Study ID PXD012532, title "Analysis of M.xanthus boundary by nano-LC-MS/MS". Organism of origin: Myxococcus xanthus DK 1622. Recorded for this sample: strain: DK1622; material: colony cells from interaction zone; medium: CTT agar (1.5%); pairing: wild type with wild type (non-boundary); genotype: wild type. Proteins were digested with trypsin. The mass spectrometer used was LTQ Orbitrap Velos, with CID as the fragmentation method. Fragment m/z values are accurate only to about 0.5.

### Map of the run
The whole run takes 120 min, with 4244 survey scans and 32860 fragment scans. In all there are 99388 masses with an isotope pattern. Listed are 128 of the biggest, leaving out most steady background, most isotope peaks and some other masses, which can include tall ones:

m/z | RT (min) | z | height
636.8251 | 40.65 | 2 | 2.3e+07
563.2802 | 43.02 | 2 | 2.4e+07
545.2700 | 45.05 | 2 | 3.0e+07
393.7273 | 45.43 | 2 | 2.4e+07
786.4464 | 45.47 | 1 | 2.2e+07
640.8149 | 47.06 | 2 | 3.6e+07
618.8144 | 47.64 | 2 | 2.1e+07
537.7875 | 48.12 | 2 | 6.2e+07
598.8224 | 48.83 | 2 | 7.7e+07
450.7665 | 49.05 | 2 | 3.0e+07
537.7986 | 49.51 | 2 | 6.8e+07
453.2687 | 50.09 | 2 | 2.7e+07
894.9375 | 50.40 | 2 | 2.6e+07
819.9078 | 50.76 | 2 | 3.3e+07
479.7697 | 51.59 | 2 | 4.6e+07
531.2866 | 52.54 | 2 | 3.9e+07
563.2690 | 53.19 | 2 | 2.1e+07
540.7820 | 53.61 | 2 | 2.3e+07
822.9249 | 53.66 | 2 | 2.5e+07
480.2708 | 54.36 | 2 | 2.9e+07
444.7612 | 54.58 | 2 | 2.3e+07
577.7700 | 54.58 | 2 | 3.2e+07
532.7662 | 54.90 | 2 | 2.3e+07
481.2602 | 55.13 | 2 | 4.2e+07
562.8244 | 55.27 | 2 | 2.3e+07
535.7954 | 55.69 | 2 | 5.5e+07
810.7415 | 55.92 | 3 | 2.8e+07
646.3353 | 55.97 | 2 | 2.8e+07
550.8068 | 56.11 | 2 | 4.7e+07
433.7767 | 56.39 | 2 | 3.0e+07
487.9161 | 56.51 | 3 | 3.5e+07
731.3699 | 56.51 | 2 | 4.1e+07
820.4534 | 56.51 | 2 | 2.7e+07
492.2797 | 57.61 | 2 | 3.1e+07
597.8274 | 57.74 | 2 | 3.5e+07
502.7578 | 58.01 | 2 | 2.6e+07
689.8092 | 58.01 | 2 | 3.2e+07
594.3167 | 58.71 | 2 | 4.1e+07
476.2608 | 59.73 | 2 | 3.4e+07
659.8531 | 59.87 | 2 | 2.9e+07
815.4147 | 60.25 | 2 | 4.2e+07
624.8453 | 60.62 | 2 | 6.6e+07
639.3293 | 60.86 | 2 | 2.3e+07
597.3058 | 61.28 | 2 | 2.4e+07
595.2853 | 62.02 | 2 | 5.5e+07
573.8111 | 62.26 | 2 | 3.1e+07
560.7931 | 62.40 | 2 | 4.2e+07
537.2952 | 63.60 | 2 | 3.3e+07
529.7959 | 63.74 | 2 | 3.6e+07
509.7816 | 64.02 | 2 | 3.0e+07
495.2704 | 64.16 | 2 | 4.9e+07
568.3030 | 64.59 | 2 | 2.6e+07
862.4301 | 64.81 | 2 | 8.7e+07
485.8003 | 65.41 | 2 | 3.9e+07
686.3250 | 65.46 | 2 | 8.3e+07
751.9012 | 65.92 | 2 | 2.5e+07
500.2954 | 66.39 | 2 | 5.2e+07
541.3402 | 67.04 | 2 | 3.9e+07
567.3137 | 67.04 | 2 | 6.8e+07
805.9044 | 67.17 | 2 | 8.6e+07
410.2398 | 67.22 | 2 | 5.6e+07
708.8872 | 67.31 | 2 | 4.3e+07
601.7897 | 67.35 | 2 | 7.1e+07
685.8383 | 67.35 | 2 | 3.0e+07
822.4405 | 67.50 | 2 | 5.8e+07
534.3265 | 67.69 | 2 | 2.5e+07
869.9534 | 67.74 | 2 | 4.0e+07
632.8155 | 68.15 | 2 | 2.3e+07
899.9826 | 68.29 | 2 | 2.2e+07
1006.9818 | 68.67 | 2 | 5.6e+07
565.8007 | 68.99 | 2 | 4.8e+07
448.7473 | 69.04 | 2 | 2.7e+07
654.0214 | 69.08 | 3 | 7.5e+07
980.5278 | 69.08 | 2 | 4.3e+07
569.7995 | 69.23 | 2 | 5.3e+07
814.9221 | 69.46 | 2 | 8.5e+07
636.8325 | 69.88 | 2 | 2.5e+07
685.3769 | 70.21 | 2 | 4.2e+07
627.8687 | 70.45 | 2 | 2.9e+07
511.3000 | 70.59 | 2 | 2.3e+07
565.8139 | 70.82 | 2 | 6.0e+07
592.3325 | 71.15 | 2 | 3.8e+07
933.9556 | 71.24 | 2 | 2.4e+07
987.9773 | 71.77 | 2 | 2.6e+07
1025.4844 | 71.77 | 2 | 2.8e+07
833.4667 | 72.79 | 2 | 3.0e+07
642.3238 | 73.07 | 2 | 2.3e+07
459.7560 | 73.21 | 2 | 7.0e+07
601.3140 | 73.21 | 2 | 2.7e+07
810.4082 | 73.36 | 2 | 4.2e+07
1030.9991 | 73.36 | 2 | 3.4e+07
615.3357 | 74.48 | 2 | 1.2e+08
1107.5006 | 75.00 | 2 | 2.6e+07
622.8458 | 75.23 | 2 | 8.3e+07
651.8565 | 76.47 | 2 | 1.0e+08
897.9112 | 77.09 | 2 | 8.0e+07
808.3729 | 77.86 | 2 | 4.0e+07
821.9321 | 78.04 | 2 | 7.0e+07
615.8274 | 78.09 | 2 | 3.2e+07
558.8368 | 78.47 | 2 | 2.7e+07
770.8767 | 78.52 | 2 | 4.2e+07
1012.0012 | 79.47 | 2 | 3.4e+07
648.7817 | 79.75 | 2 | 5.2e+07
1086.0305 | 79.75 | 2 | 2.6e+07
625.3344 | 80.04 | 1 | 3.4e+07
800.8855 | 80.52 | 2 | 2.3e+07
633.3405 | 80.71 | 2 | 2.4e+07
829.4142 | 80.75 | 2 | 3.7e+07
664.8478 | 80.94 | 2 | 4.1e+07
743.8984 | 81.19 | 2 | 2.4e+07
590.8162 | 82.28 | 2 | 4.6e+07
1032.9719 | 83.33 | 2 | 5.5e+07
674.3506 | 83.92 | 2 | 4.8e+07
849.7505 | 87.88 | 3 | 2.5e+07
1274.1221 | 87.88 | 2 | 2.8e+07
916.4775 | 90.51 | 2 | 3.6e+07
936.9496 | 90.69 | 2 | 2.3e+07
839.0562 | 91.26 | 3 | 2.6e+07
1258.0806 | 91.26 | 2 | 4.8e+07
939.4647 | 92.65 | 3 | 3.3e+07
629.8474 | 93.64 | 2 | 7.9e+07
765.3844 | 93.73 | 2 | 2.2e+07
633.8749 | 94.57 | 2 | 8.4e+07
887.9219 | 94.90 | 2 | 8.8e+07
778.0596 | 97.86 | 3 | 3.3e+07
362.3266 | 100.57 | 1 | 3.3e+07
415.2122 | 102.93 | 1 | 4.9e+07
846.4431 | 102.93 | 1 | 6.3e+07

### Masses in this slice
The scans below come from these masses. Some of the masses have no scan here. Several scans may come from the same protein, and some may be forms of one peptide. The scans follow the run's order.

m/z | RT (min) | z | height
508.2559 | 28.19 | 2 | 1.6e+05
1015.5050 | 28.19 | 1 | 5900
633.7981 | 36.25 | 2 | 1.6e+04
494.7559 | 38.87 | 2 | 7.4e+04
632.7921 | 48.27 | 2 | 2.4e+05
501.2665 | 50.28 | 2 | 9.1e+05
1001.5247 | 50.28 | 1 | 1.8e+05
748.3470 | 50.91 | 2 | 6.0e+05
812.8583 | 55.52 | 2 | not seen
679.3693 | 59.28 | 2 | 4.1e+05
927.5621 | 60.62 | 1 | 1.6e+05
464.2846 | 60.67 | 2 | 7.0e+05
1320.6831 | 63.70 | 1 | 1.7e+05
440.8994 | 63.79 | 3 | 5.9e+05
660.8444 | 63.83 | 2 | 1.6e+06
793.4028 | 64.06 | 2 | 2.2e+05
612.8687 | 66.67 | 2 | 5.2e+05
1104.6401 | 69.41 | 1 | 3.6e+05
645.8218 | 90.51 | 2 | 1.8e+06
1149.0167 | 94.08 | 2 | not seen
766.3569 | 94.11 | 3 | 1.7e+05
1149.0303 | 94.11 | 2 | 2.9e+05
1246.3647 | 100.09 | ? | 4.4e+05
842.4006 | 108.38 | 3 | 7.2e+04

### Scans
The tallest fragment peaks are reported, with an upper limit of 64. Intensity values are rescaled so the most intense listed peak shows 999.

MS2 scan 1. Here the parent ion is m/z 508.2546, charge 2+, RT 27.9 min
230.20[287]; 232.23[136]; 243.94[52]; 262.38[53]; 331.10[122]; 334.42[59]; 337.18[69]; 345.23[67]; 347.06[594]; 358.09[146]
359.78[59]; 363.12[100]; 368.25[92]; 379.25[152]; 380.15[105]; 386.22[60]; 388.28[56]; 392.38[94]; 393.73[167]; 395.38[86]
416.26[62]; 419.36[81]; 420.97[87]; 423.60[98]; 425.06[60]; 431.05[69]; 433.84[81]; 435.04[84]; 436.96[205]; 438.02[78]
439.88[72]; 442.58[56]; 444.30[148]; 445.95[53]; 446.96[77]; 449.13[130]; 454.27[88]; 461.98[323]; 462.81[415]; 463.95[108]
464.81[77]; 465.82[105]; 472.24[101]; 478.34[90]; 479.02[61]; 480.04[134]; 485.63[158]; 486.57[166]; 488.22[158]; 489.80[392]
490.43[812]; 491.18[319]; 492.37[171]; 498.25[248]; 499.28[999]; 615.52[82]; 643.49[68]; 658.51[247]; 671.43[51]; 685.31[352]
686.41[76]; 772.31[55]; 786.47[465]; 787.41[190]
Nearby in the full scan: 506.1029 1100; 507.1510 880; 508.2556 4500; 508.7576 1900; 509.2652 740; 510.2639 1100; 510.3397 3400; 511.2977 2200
Ions assigned:
y8	786.47
y7 or b7	685.31
b2	230.20
y8 isotope	787.41
y8^2+	393.73
b3 or y3	331.10
y4	388.28
b8	772.31
Peptide matches:
1. TQTPAEGSPK | 95%
Protein: succinate dehydrogenase (sdhA, Q1D6J1)

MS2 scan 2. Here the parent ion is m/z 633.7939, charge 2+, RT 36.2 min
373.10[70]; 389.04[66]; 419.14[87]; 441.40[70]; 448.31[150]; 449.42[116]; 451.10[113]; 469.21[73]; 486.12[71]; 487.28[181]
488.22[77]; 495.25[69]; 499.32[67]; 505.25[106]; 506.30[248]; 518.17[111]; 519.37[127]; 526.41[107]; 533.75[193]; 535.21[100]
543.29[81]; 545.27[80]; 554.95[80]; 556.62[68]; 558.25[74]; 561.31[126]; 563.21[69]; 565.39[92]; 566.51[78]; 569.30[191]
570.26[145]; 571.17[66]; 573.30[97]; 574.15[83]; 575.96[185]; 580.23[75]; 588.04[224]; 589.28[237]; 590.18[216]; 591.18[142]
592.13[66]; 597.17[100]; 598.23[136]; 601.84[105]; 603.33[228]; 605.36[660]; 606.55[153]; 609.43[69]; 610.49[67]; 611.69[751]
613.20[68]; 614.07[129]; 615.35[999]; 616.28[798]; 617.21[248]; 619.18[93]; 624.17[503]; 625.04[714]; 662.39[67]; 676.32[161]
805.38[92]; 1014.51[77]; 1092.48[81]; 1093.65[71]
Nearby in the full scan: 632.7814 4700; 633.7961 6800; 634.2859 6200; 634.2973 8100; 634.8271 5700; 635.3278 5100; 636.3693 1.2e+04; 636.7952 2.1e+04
Ions assigned: no assignments
Peptide matches: unidentified

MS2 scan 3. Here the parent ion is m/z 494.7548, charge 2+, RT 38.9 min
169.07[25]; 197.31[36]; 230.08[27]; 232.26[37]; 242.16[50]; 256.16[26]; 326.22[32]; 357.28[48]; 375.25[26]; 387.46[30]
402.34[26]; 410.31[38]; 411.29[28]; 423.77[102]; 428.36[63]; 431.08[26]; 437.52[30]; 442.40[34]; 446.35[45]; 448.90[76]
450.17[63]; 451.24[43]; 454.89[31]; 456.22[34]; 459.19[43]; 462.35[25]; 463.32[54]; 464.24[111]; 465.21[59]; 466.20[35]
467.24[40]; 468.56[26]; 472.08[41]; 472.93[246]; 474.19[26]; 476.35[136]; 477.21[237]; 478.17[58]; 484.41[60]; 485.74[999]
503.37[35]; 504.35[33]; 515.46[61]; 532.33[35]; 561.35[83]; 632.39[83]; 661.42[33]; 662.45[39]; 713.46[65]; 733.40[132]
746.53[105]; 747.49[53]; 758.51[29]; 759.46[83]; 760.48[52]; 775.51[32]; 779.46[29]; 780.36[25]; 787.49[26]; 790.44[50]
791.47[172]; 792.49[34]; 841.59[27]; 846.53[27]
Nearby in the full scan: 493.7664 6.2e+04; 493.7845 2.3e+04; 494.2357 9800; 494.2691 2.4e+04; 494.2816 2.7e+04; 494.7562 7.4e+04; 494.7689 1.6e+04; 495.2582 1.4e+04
Ions assigned:
precursor-H2O^2+	485.74
y7	733.40
y8^2+	423.77
y5	561.35
y6	632.39
y4	446.35
b5-H2O	410.31
y8	846.53
y3	375.25
b3	256.16
Peptide matches:
1. AALTADAEAR | 99%
Protein: DNA helicase (MXAN_0520, Q1DEY4)

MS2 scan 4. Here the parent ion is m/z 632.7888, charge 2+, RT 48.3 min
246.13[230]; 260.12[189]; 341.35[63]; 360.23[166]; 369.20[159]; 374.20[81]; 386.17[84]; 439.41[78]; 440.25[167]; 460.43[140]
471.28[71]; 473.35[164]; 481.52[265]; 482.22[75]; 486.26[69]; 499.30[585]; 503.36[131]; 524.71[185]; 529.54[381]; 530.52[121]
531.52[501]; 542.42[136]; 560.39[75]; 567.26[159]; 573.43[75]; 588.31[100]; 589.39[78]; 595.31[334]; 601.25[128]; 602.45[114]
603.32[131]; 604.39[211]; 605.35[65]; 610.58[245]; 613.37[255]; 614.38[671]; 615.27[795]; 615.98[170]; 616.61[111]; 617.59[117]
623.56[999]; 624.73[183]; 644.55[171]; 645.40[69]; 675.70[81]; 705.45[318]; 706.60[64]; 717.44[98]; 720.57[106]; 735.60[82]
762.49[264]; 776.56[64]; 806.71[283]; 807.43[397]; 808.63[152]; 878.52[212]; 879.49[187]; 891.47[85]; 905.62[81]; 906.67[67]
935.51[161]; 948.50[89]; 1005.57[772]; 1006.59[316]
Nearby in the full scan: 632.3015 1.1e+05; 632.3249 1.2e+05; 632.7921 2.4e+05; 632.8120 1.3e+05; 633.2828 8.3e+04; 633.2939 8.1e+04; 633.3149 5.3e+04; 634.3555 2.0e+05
Ions assigned:
precursor-H2O^2+	623.56
y10	1005.57
y10 isotope	1006.59
y7	762.49
y5	604.39
b2	260.12
y3	360.23
y4	473.35
b5 or y10^2+	503.36
y9	948.50
y8	891.47
b9	905.62
b4	374.20
b6-NH3	573.43
b5-NH3	486.26
y5 isotope	605.35
Peptide matches:
1. MQGGESAMLGQR | 99%
Protein: Chaperone protein ClpB (clpB, A0A7Y4IJ11)

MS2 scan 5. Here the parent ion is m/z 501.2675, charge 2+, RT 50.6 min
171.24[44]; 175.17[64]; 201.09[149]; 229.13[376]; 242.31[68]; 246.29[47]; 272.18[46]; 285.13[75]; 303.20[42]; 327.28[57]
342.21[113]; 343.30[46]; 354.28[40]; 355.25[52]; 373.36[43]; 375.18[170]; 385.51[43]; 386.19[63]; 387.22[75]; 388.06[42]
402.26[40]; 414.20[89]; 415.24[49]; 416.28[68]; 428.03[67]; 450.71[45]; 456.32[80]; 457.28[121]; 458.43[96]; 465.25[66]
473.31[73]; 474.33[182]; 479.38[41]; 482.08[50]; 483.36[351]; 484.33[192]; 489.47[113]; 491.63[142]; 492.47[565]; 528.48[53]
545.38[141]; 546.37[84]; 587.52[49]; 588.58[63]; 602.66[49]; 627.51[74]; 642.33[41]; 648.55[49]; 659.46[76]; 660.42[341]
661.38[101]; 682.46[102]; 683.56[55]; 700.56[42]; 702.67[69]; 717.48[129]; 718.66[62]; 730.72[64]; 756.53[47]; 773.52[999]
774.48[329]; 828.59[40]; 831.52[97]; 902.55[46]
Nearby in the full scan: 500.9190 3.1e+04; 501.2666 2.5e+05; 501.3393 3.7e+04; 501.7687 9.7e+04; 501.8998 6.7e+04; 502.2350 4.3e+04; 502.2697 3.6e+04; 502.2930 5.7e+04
Ions assigned:
y7	773.52
precursor-H2O^2+	492.47
b2	229.13
y6	660.42
y7 isotope	774.48
y4	474.33
y3	375.18
a2	201.09
y5	545.38
b4	457.28
b3	342.21
y6 isotope	661.38
y4-H2O	456.32
y7^2+	387.22
b6	627.51
y1	175.17
y2	246.29
y8	902.55
y6-H2O	642.33
Peptide matches:
1. VELDAVEAR | 99%
Protein: Uncharacterized protein (MXAN_0193, Q1DFU8)

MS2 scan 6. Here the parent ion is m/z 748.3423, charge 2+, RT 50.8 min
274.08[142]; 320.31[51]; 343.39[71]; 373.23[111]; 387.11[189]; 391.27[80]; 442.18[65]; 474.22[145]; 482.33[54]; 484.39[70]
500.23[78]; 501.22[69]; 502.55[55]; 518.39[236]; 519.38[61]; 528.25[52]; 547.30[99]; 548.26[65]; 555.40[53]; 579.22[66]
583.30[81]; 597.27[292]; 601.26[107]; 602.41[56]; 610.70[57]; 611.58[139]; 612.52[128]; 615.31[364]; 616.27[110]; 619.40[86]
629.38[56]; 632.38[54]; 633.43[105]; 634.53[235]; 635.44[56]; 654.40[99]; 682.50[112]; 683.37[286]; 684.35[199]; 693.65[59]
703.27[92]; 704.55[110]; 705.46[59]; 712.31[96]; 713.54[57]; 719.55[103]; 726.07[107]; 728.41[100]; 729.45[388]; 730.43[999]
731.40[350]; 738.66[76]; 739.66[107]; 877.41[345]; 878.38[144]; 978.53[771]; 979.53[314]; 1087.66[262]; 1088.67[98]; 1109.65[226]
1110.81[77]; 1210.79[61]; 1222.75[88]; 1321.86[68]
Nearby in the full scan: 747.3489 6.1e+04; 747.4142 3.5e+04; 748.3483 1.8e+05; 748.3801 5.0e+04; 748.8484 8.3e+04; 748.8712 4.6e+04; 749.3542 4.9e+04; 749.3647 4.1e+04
Ions assigned:
b7-H2O or y6-H2O	730.43
y8	978.53
y7	877.41
y8 isotope	979.53
b5	518.39
y5	634.53
y9	1109.65
b4	387.11
y4	474.22
y7 isotope	878.38
y2	274.08
y3	373.23
b6-H2O	601.26
precursor-H2O^2+	739.66
y11-H2O^2+	654.40
b11	1222.75
b6	619.40
b5-H2O	500.23
y9 isotope	1110.81
b5 isotope	519.38
b6-H2O isotope	602.41
y5 isotope	635.44
y9^2+	555.40
Peptide matches:
1. LGDTMTENC(cam)TVVR | 99%
Protein: succinate dehydrogenase (sdhA, Q1D6J1)

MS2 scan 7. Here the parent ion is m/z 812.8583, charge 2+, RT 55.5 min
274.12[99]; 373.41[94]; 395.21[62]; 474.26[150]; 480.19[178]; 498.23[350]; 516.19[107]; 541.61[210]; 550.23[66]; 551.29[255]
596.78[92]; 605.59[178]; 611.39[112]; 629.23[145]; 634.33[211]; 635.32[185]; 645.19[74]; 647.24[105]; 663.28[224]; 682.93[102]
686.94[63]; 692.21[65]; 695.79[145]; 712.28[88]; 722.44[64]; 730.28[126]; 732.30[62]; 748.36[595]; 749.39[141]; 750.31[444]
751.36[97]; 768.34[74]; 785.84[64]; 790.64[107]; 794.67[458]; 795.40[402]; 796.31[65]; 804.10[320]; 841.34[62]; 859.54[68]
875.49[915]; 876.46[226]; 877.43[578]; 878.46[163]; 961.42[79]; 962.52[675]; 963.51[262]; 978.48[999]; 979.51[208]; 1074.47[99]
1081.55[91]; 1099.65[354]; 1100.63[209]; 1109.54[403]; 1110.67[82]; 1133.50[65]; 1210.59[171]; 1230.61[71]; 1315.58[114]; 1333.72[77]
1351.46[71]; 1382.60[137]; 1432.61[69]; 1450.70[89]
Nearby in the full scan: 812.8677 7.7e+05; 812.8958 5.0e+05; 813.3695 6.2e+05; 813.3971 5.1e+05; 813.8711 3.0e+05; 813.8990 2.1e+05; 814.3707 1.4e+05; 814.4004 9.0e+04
Compared with scan 6, the neutral mass is about 129.03 Da heavier. The peaks in common include that scan's y2, y3, y4, y5, y7, y8 and y9. Shifted by that mass: that scan's b4 to 516.19 (b5 here), b5 to 647.24 (b6 here), b11 to 1351.46 (b12 here).
Ions assigned:
y8	978.48
y6 or b7	748.36
y7	877.43
y9	1109.54
b5-H2O	498.23
precursor-H2O^2+	804.10
y11^2+	663.28
y5	634.33
y8 isotope	979.51
y10	1210.59
y7 isotope	878.46
y4	474.26
b6-H2O	629.23
y12	1382.60
b7-H2O	730.28
b5	516.19
b6	647.24
y12-H2O^2+	682.93
y2	274.12
y3	373.41
y10-H2O^2+	596.78
b13	1450.70
y9 isotope	1110.67
y8-NH3	961.42
b12	1351.46
b13-H2O	1432.61
b10-H2O	1133.50
Peptide matches:
1. ELGDTMTENC(cam)TVVR | 90%
Protein: succinate dehydrogenase (sdhA, Q1D6J1)

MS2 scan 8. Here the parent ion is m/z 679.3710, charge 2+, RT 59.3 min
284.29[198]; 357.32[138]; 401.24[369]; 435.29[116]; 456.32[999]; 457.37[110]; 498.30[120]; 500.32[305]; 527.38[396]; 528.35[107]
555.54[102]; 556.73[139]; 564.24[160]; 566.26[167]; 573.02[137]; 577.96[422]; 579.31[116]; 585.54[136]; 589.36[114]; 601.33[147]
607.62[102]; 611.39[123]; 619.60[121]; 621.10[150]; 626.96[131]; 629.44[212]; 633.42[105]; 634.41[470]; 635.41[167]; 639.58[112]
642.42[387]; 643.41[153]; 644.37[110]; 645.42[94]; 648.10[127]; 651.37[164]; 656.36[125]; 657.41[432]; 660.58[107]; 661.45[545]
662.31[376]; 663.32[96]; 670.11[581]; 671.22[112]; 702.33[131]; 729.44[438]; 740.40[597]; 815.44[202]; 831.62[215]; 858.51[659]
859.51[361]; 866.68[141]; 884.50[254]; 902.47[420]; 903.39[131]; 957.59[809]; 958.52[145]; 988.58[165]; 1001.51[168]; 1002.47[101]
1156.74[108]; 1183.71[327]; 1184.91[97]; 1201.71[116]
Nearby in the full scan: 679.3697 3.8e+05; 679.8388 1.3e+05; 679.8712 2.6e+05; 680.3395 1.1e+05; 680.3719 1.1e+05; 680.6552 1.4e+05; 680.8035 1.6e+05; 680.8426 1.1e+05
Ions assigned:
y4	456.32
y9	957.59
y8	858.51
precursor-H2O^2+	670.11
y7	729.44
b9	902.47
y5	527.38
y6	642.42
b4	401.24
y8 isotope	859.51
b12	1183.71
b5	500.32
b9-H2O	884.50
b6	629.44
b3-H2O	284.29
y6 isotope	643.41
y9 isotope	958.52
y11^2+	585.54
b9 isotope	903.39
b6-H2O	611.39
y4 isotope	457.37
y5 isotope	528.35
b12 isotope	1184.91
Peptide matches:
1. STLVVESDAPAIR | 99%
Protein: Transglutaminase-like superfamily domain protein (MXAN_5953, Q1CZT3)

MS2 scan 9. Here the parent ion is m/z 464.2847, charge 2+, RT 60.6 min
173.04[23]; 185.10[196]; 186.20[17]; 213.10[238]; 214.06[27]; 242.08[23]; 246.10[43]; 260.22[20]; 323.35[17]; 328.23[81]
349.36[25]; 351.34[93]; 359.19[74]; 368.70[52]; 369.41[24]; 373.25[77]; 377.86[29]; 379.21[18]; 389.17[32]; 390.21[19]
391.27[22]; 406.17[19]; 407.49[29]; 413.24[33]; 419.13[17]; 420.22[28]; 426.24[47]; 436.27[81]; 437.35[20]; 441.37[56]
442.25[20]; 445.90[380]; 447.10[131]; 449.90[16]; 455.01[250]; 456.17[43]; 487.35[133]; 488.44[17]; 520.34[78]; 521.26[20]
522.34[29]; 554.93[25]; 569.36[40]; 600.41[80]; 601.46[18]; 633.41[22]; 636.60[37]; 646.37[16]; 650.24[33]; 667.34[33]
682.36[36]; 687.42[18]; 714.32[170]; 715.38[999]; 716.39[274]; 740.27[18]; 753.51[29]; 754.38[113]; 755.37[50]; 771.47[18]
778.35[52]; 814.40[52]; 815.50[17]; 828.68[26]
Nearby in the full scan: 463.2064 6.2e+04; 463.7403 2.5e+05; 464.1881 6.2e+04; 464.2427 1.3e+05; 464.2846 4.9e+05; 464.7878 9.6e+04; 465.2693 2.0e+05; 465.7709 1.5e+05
Ions assigned:
y6	715.38
y6 isotope	716.39
precursor-H2O^2+	455.01
b2	213.10
a2	185.10
y4	487.35
b3	328.23
y5	600.41
y3	359.19
b4	441.37
y7	814.40
y2	246.10
b5	569.36
b6	682.36
b7	753.51
b4 isotope	442.25
y5 isotope	601.46
y4 isotope	488.44
y7 isotope	815.50
Peptide matches:
1. IVDLQLAR | 99%
Protein: Chaperone protein ClpB (clpB, A0A7Y4IJ11)

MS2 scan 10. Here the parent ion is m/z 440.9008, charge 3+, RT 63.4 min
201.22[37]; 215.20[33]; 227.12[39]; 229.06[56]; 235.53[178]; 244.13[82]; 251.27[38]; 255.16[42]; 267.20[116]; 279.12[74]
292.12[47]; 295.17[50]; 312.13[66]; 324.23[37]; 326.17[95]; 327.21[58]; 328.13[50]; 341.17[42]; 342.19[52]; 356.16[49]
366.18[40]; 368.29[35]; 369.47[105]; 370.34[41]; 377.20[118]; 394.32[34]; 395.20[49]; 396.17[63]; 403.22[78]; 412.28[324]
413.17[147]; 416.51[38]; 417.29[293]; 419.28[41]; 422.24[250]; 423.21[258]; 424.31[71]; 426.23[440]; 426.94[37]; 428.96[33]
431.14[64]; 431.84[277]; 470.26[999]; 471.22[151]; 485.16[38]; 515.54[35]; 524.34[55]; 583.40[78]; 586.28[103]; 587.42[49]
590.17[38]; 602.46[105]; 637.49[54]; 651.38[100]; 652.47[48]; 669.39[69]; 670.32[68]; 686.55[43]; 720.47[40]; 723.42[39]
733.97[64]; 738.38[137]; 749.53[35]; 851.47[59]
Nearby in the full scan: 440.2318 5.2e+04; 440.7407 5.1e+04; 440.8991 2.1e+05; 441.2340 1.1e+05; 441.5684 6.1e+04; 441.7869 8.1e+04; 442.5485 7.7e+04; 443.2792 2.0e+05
Ions assigned:
y4	470.26
b7^2+	426.23
b7-H2O^2+	417.29
y4 isotope	471.22
b6	738.38
b5	651.38
b5^2+	326.17
y2	244.13
y5	583.40
b7	851.47
y3-NH3	356.16
b5 isotope	652.47
Peptide matches:
1. YKPDFSLPEPK | 99%
Protein: succinate dehydrogenase (sdhA, Q1D6J1)

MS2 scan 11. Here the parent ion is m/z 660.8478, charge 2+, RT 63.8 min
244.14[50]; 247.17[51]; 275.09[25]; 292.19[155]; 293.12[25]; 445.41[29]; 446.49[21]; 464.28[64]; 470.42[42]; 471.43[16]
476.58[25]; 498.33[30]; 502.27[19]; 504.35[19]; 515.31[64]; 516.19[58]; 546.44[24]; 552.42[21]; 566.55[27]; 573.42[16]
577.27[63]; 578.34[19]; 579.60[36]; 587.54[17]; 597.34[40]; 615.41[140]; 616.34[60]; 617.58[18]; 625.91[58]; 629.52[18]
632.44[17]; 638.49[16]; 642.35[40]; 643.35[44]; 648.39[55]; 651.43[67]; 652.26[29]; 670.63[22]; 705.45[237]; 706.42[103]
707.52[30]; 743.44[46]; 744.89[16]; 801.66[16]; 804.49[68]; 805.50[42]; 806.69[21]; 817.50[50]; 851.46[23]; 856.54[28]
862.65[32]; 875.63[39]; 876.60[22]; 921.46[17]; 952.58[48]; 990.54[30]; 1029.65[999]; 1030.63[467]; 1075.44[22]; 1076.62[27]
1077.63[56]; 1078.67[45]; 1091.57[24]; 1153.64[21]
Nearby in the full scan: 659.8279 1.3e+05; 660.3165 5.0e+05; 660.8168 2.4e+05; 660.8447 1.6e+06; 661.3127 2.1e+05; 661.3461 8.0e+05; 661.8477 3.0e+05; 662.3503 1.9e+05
Same neutral mass as scan 10, at another charge and at about the same time. Shared peaks include scan 10's b5, b7, y2 and y4.
Ions assigned:
y9	1029.65
y9 isotope	1030.63
b2	292.19
b5	651.43
y9^2+	515.31
b9	1077.63
y2	244.14
y7	817.50
b9 isotope	1078.67
y4	470.42
b5 isotope	652.26
b7	851.46
b4	504.35
y4 isotope	471.43
Peptide matches:
1. YKPDFSLPEPK | 99%
Protein: succinate dehydrogenase (sdhA, Q1D6J1)

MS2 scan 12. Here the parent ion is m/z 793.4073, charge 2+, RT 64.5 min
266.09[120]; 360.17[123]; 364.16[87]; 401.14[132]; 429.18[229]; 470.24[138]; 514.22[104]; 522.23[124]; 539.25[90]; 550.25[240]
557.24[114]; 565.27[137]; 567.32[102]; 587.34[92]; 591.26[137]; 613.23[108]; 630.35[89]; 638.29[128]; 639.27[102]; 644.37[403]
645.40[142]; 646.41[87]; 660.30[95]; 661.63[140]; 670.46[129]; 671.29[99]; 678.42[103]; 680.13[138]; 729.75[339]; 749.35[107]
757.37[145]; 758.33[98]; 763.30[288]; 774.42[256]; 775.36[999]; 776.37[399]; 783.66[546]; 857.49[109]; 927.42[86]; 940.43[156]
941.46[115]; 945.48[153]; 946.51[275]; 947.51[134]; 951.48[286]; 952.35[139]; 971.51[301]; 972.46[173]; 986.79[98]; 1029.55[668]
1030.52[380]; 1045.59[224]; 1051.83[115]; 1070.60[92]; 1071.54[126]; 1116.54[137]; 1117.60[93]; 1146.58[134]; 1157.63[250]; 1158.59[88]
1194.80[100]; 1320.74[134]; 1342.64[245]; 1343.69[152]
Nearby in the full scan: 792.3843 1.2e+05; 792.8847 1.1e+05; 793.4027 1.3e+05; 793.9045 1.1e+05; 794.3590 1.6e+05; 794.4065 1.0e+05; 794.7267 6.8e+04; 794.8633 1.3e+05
Relative to scan 11, this peptide measures about 265.12 Da heavier. Recurring here: that scan's y4 and y9. Shifted by that mass: that scan's b2 to 557.24 (b5 here), b7 to 1116.54 (b10 here), b9 to 1342.64 (b12 here).
Ions assigned:
y9	1029.55
y9 isotope	1030.52
y12^2+	729.75
y10	1157.63
b12	1342.64
b4	429.18
b12 isotope	1343.69
y4	470.24
y5-H2O	565.27
b10	1116.54
y11	1320.74
a4	401.14
y6	670.46
b3	266.09
b5	557.24
b10 isotope	1117.60
b5-H2O	539.25
y10 isotope	1158.59
Peptide matches:
1. GAHYKPDFSLPEPK | 99%
Protein: succinate dehydrogenase (sdhA, Q1D6J1)

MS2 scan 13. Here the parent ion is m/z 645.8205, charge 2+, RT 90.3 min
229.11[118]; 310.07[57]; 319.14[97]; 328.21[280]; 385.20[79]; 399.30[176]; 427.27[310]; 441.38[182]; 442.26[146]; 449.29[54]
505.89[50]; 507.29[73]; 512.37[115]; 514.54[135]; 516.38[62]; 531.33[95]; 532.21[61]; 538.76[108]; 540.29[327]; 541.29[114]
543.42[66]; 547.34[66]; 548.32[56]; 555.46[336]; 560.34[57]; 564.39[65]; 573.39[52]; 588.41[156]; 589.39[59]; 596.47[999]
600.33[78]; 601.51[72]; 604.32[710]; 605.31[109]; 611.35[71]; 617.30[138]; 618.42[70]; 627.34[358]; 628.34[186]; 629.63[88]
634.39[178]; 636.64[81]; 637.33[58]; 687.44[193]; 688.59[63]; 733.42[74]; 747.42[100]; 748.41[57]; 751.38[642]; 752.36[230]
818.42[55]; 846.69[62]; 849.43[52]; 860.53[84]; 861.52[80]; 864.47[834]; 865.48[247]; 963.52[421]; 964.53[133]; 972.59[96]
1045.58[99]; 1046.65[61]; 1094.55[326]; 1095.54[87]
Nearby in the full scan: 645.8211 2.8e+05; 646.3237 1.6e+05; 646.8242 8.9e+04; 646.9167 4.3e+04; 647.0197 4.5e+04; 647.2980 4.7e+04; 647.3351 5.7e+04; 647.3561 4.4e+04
Ions assigned:
y10^2+	596.47
y7	864.47
y5	604.32
y6	751.38
y8	963.52
b10^2+	555.46
b5	540.29
y9	1094.55
b4	427.27
b3	328.21
y7 isotope	865.48
y6 isotope	752.36
b6	687.44
a4	399.30
y8 isotope	964.53
a5	512.37
b5 isotope	541.29
y5 isotope	605.31
y2	319.14
b9	972.59
y9 isotope	1095.54
y6-H2O	733.42
y4	507.29
b6 isotope	688.59
b3-H2O	310.07
Peptide matches:
1. VPMVIFPGMHY | 99%
Protein: succinate dehydrogenase (sdhA, Q1D6J1)

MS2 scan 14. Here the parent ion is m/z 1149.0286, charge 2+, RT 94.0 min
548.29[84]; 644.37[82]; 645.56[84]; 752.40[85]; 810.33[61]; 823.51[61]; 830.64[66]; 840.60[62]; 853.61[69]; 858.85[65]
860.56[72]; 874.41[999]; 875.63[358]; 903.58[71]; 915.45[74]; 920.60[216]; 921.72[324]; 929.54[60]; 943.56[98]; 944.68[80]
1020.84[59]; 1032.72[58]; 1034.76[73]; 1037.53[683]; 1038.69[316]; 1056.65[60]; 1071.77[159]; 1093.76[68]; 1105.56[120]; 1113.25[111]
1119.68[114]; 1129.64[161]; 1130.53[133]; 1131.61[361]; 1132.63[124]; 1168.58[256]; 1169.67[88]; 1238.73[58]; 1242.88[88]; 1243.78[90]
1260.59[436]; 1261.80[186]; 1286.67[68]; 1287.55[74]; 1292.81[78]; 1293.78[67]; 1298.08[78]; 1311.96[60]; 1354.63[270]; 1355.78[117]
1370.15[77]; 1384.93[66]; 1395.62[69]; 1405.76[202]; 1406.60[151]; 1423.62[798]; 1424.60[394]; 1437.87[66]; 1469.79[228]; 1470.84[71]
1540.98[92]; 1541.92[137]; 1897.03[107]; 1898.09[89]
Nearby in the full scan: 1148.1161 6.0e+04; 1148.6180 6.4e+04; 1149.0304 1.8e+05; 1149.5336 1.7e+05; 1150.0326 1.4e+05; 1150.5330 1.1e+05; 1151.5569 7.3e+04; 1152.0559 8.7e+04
Ions assigned:
y7	874.41
b13	1423.62
y8	1037.53
b12	1260.59
b13 isotope	1424.60
y8 isotope	1038.69
y10	1354.63
y9	1168.58
y11	1469.79
b13-H2O	1405.76
b11	1129.64
b13-H2O isotope	1406.60
b11 isotope	1130.53
y10 isotope	1355.78
b17	1897.03
b10	943.56
b17 isotope	1898.09
y9 isotope	1169.67
y4	548.29
b7	644.37
a10	915.45
y11 isotope	1470.84
a13	1395.62
Peptide matches:
1. ALATSEALADWMYPNDFEPR | 99%
Protein: Activator of Hsp90 ATPase homologue 1/2-like C-terminal domain-containing protein (MXAN_7502, Q1CVG8)

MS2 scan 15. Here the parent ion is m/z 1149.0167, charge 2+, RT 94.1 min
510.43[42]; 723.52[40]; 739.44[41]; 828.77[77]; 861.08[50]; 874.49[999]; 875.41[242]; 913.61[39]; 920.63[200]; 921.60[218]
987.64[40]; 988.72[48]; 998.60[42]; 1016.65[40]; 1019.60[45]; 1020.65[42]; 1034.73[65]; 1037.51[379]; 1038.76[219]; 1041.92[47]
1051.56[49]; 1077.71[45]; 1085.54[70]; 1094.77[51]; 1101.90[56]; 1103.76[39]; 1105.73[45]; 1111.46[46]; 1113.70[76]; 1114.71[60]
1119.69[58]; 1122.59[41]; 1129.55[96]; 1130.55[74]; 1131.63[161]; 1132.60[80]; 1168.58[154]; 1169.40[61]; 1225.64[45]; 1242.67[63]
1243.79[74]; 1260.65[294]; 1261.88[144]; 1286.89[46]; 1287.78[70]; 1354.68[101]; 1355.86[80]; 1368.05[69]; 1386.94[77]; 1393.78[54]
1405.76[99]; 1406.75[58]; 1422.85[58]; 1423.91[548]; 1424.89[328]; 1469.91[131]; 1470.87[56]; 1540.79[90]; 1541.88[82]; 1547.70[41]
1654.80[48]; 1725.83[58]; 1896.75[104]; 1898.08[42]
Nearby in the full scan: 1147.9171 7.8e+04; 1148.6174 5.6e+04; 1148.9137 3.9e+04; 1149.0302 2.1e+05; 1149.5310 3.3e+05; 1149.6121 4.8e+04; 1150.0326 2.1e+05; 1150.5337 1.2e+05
The same precursor as scan 14 and at about the same time. Shared peaks include scan 14's b12, b13, b17, y7, y8, y9, y10 and y11.
Ions assigned:
y7	874.49
b13	1423.91
y8	1037.51
b13 isotope	1424.89
b12	1260.65
y7 isotope	875.41
y9	1168.58
y11	1469.91
b17	1896.75
y10	1354.68
b13-H2O	1405.76
b11	1129.55
y12	1540.79
y12 isotope	1541.88
y10 isotope	1355.86
y19^2+	1113.70
b11 isotope	1130.55
b12-H2O	1242.67
y9 isotope	1169.40
b13-H2O isotope	1406.75
y11 isotope	1470.87
y8-H2O	1019.60
b8-H2O	739.44
Peptide matches:
1. ALATSEALADWMYPNDFEPR | 90%
Protein: Activator of Hsp90 ATPase homologue 1/2-like C-terminal domain-containing protein (MXAN_7502, Q1CVG8)

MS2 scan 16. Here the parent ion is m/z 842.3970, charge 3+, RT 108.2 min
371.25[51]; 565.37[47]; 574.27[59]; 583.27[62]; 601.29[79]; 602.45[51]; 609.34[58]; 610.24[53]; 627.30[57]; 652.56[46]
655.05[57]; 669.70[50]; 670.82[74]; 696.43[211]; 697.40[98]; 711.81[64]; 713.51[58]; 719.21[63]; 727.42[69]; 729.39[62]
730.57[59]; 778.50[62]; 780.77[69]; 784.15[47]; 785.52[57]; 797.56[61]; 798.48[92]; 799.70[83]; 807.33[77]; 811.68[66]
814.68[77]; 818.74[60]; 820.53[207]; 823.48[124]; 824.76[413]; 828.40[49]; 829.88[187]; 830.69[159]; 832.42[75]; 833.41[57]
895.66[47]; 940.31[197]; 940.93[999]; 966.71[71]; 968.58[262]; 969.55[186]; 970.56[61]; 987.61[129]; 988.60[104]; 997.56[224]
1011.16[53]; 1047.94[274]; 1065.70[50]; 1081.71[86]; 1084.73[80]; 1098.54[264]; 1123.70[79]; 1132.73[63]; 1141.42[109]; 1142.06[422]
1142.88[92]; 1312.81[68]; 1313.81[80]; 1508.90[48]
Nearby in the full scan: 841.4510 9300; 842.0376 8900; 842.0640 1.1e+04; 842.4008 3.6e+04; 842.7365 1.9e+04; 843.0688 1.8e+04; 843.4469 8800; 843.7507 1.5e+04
Ions assigned:
y18^2+	940.93
y22^2+	1142.06
y20^2+	1047.94
y21^2+	1098.54
y19^2+	997.56
y15-H2O^2+ or y23-H2O^3+	798.48
y15^2+	807.33
b12^2+	609.34
b6-H2O	627.30
y12^2+	655.05
Peptide matches:
1. NQSTTIPGLYAAGEADYAFHGAN(deam)R | 75%
Protein: succinate dehydrogenase (sdhA, Q1D6J1), if the peptide is right

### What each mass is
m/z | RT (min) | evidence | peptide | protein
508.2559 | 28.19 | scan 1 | TQTPAEGSPK | sdhA
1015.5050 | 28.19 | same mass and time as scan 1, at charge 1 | TQTPAEGSPK | sdhA
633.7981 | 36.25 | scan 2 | unlabelled | -
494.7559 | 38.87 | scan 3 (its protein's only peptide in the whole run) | AALTADAEAR | DNA helicase (Q1DEY4) (rests on one peptide)
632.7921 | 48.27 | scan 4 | MQGGESAMLGQR | clpB
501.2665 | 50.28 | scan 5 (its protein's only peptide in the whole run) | VELDAVEAR | Uncharacterized protein (Q1DFU8) (rests on one peptide)
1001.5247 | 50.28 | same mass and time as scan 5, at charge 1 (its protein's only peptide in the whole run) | VELDAVEAR | Uncharacterized protein (Q1DFU8) (rests on one peptide)
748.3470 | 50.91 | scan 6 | LGDTMTENC(cam)TVVR | sdhA
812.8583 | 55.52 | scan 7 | ELGDTMTENC(cam)TVVR | sdhA
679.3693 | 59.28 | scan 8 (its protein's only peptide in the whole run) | STLVVESDAPAIR | Transglutaminase-like superfamily domain protein (Q1CZT3) (rests on one peptide)
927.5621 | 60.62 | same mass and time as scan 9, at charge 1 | IVDLQLAR | clpB
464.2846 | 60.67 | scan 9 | IVDLQLAR | clpB
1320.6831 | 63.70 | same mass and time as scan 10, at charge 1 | YKPDFSLPEPK | sdhA
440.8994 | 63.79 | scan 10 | YKPDFSLPEPK | sdhA
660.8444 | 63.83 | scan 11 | YKPDFSLPEPK | sdhA
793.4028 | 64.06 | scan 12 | GAHYKPDFSLPEPK | sdhA
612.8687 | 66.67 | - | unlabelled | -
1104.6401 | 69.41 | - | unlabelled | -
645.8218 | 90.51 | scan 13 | VPMVIFPGMHY | sdhA
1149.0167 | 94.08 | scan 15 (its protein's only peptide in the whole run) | ALATSEALADWMYPNDFEPR | Activator of Hsp90 ATPase homologue 1/2-like C-terminal domain-containing protein (Q1CVG8) (rests on one peptide)
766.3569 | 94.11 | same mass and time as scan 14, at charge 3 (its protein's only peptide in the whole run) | ALATSEALADWMYPNDFEPR | Activator of Hsp90 ATPase homologue 1/2-like C-terminal domain-containing protein (Q1CVG8) (rests on one peptide)
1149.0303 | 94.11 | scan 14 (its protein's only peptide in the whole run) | ALATSEALADWMYPNDFEPR | Activator of Hsp90 ATPase homologue 1/2-like C-terminal domain-containing protein (Q1CVG8) (rests on one peptide)
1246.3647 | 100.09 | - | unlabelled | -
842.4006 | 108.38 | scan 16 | NQSTTIPGLYAAGEADYAFHGAN(deam)R (uncertain) | sdhA, if the peptide is right

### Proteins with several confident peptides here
- Scans 1, 6, 7, 10, 11, 12 and 13: 6 peptides of succinate dehydrogenase (sdhA, Q1D6J1). These scans cover residues 357-367, 382-391, 483-496 and 559-572 of its 626 residues. Scan 16 may belong here too.
- Scans 4 and 9: 2 peptides of Chaperone protein ClpB (clpB, A0A7Y4IJ11). These scans cover residues 74-85 and 778-785 of its 874 residues.